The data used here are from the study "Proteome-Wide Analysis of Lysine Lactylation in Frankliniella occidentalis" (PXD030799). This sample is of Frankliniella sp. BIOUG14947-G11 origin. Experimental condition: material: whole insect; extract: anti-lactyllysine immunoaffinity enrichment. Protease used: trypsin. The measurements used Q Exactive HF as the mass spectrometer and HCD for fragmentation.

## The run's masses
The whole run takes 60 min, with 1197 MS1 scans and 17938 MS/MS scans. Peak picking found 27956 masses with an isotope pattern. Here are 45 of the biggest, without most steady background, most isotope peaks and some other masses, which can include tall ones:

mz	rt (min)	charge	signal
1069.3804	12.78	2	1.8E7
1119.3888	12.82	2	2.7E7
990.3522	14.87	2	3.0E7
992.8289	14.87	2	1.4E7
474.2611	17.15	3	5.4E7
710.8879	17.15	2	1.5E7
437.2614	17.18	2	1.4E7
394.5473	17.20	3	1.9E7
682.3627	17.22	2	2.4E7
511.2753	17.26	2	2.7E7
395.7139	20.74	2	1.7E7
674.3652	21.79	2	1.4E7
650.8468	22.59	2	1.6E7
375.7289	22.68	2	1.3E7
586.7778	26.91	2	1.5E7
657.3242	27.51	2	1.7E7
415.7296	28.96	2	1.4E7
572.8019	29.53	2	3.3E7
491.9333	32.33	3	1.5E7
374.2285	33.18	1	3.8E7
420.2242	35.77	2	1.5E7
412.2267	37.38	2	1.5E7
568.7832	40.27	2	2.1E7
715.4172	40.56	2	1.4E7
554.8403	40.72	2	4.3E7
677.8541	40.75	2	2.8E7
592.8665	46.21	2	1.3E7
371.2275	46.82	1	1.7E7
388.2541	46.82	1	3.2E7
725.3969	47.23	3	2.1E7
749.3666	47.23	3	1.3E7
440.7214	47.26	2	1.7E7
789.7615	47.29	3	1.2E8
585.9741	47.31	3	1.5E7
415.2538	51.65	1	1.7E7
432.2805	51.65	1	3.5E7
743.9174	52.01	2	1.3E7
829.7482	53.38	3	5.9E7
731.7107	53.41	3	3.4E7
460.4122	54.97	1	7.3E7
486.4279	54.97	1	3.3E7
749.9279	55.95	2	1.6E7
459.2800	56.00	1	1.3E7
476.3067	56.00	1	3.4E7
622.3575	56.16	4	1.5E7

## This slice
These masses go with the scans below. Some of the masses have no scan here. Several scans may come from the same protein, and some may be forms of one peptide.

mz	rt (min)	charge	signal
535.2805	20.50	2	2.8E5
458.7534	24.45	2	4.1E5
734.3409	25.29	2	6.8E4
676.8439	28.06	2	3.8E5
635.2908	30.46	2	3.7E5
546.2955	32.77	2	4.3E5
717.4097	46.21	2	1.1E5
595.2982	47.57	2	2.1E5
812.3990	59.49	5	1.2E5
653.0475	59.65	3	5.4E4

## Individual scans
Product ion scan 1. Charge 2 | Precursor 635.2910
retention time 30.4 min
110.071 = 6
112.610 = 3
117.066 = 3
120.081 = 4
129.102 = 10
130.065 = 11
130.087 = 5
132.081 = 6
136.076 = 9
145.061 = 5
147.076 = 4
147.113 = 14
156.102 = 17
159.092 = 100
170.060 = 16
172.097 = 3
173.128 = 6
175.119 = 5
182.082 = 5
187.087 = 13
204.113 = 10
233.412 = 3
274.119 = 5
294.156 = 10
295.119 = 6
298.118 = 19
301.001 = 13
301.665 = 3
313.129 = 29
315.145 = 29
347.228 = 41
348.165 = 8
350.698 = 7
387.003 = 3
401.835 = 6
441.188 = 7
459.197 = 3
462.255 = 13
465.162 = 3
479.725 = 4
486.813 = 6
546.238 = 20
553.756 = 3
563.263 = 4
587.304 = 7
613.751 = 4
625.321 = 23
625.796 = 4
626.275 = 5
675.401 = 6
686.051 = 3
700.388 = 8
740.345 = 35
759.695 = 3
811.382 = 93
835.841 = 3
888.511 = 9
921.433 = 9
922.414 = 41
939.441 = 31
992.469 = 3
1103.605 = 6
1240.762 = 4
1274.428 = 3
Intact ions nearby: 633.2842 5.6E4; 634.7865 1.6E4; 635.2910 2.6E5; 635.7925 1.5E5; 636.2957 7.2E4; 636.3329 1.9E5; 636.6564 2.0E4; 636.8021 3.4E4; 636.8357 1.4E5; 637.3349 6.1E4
Peptide call: GSWQADYDK(+72.02)K
ID confidence: fairly high, 90%
Other candidates: nothing close
From: Uncharacterized protein LOC127750029 (LOC127750029, A0A9C6X0R7, Frankliniella occidentalis)
Peak assignments:
ion	m/z
y1	147.113
y2	347.228
y3	462.255
y4	625.321
y5	740.345
y6	811.382
y7	939.441
y8++	563.263
b2	145.061
b4	459.197
y1-H2O	129.102
y1-NH3	130.087
y7-H2O	921.433
y7-NH3	922.414
b3-H2O	313.129
b4-H2O	441.188
a2	117.066
int. SW	274.119
int. WQ	315.145
int. ADYD	465.162
imm Y	136.076
imm W	159.092

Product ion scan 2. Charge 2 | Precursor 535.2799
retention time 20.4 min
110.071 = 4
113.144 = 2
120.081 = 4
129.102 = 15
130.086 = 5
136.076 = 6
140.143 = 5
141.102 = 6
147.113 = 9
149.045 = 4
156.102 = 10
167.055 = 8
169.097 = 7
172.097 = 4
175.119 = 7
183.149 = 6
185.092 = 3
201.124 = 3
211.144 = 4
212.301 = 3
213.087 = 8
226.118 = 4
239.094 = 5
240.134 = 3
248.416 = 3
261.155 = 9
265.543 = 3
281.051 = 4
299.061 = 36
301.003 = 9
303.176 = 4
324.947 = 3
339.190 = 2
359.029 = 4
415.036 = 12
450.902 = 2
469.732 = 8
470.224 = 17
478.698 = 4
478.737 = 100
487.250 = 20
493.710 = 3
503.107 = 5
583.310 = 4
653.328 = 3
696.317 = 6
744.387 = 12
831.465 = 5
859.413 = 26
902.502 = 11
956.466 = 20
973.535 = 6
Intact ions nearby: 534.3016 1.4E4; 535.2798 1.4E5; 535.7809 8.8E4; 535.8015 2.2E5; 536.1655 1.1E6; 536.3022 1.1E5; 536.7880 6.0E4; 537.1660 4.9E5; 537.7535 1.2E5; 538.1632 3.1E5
Peptide call: IPDGK(+72.02)PENK
ID confidence: fairly high, 90%
Other candidates: nothing close
From: Inorganic pyrophosphatase (LOC113203045, A0A6J1S3F5, Frankliniella occidentalis)
Peak assignments:
ion	m/z
y1	147.113
y2	261.155
y4	487.250
y6	744.387
y7	859.413
y8	956.466
y8++	478.737
b2	211.144
b5	583.310
y1-H2O	129.102
y1-NH3	130.086
y4-NH3	470.224
y8-H2O++	469.732
a2	183.149
int. PD-CO	185.092
int. PD	213.087
int. PDGK(+72.02)PE	696.317

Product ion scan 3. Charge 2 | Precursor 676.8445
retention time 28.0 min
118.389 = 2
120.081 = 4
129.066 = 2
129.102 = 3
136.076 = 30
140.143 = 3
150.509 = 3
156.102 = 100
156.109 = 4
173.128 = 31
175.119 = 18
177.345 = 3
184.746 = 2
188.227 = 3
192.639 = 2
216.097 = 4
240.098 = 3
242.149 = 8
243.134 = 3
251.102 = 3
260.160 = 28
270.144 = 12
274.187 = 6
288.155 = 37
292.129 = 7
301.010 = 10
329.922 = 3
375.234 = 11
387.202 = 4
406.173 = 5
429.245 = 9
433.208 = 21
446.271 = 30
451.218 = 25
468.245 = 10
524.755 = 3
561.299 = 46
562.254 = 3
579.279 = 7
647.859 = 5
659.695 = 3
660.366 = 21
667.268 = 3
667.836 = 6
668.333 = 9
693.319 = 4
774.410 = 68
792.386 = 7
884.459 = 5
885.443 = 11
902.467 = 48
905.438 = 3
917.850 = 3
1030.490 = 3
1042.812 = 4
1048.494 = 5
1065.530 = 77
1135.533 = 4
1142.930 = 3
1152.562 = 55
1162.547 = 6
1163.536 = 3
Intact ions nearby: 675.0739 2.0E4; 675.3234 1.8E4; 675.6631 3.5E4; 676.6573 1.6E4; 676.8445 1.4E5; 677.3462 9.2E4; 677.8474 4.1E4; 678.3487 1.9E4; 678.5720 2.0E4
Peptide call: K(+72.02)SYQNVDATVR
ID confidence: fairly high, 90%
Other candidates: nothing close
From: Chitinase-like protein Idgf4 (LOC113205255, A0A9C6U7Z1, Frankliniella occidentalis)
Peak assignments:
ion	m/z
y1	175.119
y2	274.187
y3	375.234
y4	446.271
y5	561.299
y6	660.366
y7	774.410
y8	902.467
y9	1065.530
y10	1152.562
b2	288.155
b3	451.218
b4	579.279
b5	693.319
b6	792.386
y4-NH3	429.245
y8-H2O	884.459
y8-NH3	885.443
y9-NH3++	524.755
y10-NH3	1135.533
b2-H2O	270.144
b3-H2O	433.208
b4-NH3	562.254
a1	173.128
a2	260.160
parent-H2O++	667.836
parent-NH3++	668.333
int. SY	251.102
int. YQ	292.129
int. YQN	406.173
imm Y	136.076

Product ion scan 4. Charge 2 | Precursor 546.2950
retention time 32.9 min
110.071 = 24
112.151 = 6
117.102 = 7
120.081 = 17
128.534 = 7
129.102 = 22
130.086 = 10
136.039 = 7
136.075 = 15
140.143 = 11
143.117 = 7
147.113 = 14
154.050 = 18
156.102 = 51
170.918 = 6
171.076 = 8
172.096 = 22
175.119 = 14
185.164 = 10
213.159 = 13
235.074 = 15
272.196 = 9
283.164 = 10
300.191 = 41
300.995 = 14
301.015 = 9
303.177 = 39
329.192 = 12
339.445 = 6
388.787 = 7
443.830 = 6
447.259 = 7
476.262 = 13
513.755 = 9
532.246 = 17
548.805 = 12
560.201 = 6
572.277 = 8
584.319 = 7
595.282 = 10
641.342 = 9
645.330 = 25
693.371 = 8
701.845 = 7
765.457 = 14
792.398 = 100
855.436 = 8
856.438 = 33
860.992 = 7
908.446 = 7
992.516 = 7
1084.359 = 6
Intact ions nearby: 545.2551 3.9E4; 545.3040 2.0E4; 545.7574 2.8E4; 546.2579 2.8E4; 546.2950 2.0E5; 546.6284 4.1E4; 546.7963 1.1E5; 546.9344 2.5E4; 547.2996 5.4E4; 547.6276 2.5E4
Peptide call: VK(+72.02)FINDQR
ID confidence: fairly high, 90%
Other candidates: nothing close
From: Citrate transport protein (LOC113210934, A0A9C6TZT0, Frankliniella occidentalis)
Peak assignments:
ion	m/z
y1	175.119
y2	303.177
y4	532.246
y5	645.330
y6	792.398
y7	992.516
b2	300.191
b3	447.259
b2-NH3	283.164
a2	272.196
imm F	120.081

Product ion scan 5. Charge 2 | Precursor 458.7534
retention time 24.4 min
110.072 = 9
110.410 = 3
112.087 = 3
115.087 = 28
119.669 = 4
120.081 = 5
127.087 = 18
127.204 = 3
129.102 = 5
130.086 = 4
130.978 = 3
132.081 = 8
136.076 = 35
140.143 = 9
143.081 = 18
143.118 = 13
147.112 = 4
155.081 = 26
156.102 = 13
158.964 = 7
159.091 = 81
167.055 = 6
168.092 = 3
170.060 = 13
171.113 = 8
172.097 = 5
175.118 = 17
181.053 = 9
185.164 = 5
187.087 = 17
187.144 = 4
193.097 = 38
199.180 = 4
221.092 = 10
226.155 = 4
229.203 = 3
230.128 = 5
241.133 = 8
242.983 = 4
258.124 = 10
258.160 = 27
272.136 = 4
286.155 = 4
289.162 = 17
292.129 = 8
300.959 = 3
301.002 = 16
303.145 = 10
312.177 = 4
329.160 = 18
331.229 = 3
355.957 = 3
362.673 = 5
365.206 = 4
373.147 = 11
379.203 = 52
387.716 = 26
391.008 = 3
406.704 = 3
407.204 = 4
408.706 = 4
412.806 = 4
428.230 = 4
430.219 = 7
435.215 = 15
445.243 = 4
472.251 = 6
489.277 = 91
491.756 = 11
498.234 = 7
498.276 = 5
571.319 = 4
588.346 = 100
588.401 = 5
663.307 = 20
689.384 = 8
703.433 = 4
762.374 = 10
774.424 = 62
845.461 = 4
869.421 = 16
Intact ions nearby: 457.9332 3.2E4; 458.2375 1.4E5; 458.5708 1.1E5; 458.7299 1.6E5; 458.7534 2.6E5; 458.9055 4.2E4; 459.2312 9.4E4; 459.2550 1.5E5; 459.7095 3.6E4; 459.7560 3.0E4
Peptide call: AAWVK(+72.02)NR
ID confidence: fairly high, 90%
Other candidates: nothing close
From: Chitinase-like protein Idgf4 (LOC113205255, A0A9C6U7Z1, Frankliniella occidentalis)
Peak assignments:
ion	m/z
y1	175.118
y2	289.162
y3	489.277
y4	588.346
y5	774.424
y5++	387.716
y6	845.461
b2	143.081
b3	329.160
b4	428.230
y2-NH3	272.136
y3-NH3	472.251
y4-NH3	571.319
y5-NH3++	379.203
a2	115.087
int. AW-CO	230.128
int. AW	258.124
int. WV-CO	258.160
int. WV	286.155
imm R-NH3	112.087
imm W	159.091

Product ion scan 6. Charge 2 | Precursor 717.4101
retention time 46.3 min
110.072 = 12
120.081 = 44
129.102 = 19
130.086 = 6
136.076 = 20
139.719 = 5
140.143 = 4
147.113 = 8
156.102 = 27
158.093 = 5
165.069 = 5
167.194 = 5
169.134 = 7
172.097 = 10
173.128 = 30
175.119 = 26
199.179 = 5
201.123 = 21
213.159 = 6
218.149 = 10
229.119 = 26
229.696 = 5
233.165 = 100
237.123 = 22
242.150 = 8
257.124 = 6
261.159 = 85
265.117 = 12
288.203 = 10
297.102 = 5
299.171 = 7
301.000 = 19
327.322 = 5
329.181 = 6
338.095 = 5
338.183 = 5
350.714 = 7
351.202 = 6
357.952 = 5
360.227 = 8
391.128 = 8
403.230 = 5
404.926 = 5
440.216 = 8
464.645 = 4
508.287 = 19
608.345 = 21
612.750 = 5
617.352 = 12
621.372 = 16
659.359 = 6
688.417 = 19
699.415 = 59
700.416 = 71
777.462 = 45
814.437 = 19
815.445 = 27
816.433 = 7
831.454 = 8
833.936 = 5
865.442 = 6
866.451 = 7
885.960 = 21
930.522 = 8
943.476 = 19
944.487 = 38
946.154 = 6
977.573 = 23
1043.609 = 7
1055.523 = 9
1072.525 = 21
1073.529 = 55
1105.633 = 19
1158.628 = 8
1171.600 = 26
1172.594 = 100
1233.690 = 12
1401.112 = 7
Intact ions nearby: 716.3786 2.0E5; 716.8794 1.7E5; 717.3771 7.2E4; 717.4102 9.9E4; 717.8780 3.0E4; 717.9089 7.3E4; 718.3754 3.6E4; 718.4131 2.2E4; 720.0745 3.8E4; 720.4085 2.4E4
Peptide call: TVQQK(+72.02)GVLGLYR
ID confidence: fairly high, 90%
Other candidates: nothing close
From: Citrate transport protein (LOC113210934, A0A9C6TZT0, Frankliniella occidentalis)
Peak assignments:
ion	m/z
y1	175.119
y2	338.183
y4	508.287
y5	621.372
y7	777.462
y8	977.573
y9	1105.633
y10	1233.690
y10++	617.352
b2	201.123
b3	329.181
y1-NH3	158.093
b4-NH3	440.216
a2	173.128
imm Y	136.076

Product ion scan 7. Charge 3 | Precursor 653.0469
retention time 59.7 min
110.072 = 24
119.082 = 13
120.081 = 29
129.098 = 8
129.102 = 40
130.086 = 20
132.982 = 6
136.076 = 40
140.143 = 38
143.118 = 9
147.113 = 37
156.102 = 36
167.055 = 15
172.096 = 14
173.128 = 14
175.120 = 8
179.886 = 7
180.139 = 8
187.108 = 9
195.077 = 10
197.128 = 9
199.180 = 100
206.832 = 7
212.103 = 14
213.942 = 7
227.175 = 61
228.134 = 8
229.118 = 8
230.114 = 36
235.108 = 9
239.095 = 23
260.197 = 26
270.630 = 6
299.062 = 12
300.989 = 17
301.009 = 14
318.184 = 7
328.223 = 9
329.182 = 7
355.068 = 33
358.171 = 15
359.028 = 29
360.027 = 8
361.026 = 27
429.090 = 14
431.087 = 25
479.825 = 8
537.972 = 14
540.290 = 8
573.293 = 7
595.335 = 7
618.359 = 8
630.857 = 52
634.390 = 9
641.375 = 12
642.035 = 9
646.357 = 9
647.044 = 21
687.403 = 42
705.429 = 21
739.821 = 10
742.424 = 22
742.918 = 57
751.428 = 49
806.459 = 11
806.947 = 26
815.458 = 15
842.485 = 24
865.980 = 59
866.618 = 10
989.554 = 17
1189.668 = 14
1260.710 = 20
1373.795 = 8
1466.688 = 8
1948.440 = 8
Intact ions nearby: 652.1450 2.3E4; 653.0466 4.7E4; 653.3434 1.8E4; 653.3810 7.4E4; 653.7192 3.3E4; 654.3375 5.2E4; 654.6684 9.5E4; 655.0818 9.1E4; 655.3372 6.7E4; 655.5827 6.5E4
Peptide call: LLTQQLAK(+72.02)FHAAGFVLK
ID confidence: fairly high, 90%
Other candidates: nothing close
From: Uncharacterized protein LOC113208044 (LOC113208044, A0A6J1SMV1, Frankliniella occidentalis)
Peak assignments:
ion	m/z
y1	147.113
y2	260.197
y3++	180.139
y6	634.390
y7	705.429
y8	842.485
y9	989.554
y10	1189.668
y10++	595.335
y11	1260.710
y11++	630.857
y12	1373.795
y12++	687.403
y13++	751.428
y14++	815.458
y15++	865.980
b2	227.175
b3	328.223
y1-H2O	129.102
y1-NH3	130.086
y13-NH3++	742.918
y14-NH3++	806.947
a2	199.180
parent-H2O+++	647.044
int. TQ-H2O	212.103
int. TQ	230.114
int. TQQ	358.171
imm H	110.072
imm F	120.081

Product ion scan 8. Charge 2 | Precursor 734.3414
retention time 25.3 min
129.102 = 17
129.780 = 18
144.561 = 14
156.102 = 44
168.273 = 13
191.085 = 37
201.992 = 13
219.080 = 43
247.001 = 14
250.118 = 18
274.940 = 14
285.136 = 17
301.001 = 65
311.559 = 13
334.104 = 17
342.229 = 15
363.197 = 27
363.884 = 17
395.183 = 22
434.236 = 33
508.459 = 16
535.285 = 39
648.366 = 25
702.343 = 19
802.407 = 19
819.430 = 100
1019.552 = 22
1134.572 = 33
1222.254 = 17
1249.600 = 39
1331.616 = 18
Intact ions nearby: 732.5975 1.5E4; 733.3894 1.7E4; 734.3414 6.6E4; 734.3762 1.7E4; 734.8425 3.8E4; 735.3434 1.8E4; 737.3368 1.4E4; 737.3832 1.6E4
Peptide call: M(+15.99)ADDK(+72.02)GNLTASTR
ID confidence: fairly high, 90%
Other candidates: nothing close
From: Citrate transport protein (LOC113210934, A0A9C6TZT0, Frankliniella occidentalis)
Peak assignments:
ion	m/z
y3	363.197
y4	434.236
y5	535.285
y6	648.366
y8	819.430
y9	1019.552
y10	1134.572
y11	1249.600
b2	219.080
b3	334.104
y8-NH3	802.407
a2	191.085
parent-CH4SO++	702.343

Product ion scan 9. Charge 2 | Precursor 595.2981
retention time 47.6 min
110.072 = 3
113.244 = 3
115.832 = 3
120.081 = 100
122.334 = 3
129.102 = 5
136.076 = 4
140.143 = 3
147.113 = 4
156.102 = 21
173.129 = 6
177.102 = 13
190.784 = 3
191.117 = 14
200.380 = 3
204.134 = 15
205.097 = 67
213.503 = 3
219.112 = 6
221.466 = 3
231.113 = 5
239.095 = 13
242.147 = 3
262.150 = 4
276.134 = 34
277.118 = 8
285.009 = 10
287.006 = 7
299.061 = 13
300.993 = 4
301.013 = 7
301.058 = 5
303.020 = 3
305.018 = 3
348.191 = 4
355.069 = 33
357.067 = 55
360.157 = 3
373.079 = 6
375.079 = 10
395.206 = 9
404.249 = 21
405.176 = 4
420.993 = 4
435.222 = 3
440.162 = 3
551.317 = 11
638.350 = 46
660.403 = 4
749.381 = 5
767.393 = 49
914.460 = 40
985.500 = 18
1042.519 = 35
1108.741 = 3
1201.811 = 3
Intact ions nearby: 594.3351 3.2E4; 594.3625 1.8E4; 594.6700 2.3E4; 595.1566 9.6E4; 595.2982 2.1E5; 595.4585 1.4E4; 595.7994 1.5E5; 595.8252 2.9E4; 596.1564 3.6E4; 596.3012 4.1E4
Peptide call: FGAFESFK(+72.02)GK
ID confidence: fairly high, 90%
Other candidates: nothing close
From: Citrate transport protein (LOC113210934, A0A9C6TZT0, Frankliniella occidentalis)
Peak assignments:
ion	m/z
y1	147.113
y2	204.134
y3	404.249
y4	551.317
y5	638.350
y6	767.393
y7	914.460
y8	985.500
y9	1042.519
b2	205.097
b3	276.134
y1-H2O	129.102
y6-H2O	749.381
a2	177.102
int. AF-CO	191.117
int. AF	219.112
int. FE	277.118
int. FK(+72.02)	348.191
int. GAFE	405.176
int. SFK(+72.02)	435.222
imm F	120.081

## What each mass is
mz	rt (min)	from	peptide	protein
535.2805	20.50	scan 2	IPDGK(+72.02)PENK	Inorganic pyrophosphatase (A0A6J1S3F5)
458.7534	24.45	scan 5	AAWVK(+72.02)NR	Chitinase-like protein Idgf4 (A0A9C6U7Z1)
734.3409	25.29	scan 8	M(+15.99)ADDK(+72.02)GNLTASTR	Citrate transport protein (A0A9C6TZT0)
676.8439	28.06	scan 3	K(+72.02)SYQNVDATVR	Chitinase-like protein Idgf4 (A0A9C6U7Z1)
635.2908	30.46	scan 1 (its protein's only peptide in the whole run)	GSWQADYDK(+72.02)K	Uncharacterized protein LOC127750029 (A0A9C6X0R7) (rests on one peptide)
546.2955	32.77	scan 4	VK(+72.02)FINDQR	Citrate transport protein (A0A9C6TZT0)
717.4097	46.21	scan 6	TVQQK(+72.02)GVLGLYR	Citrate transport protein (A0A9C6TZT0)
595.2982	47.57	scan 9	FGAFESFK(+72.02)GK	Citrate transport protein (A0A9C6TZT0)
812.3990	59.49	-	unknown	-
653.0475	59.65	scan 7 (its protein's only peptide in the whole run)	LLTQQLAK(+72.02)FHAAGFVLK	Uncharacterized protein LOC113208044 (A0A6J1SMV1) (rests on one peptide)

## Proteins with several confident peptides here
- Scans 3 and 5: 2 peptides of Chitinase-like protein Idgf4 (LOC113205255, A0A9C6U7Z1, Frankliniella occidentalis). These scans cover residues 265-275 and 393-399 of its 433 residues.
- Scans 4, 6, 8 and 9: 4 peptides of Citrate transport protein (LOC113210934, A0A9C6TZT0, Frankliniella occidentalis). These scans cover residues 91-102, 119-141 and 165-172 of its 326 residues.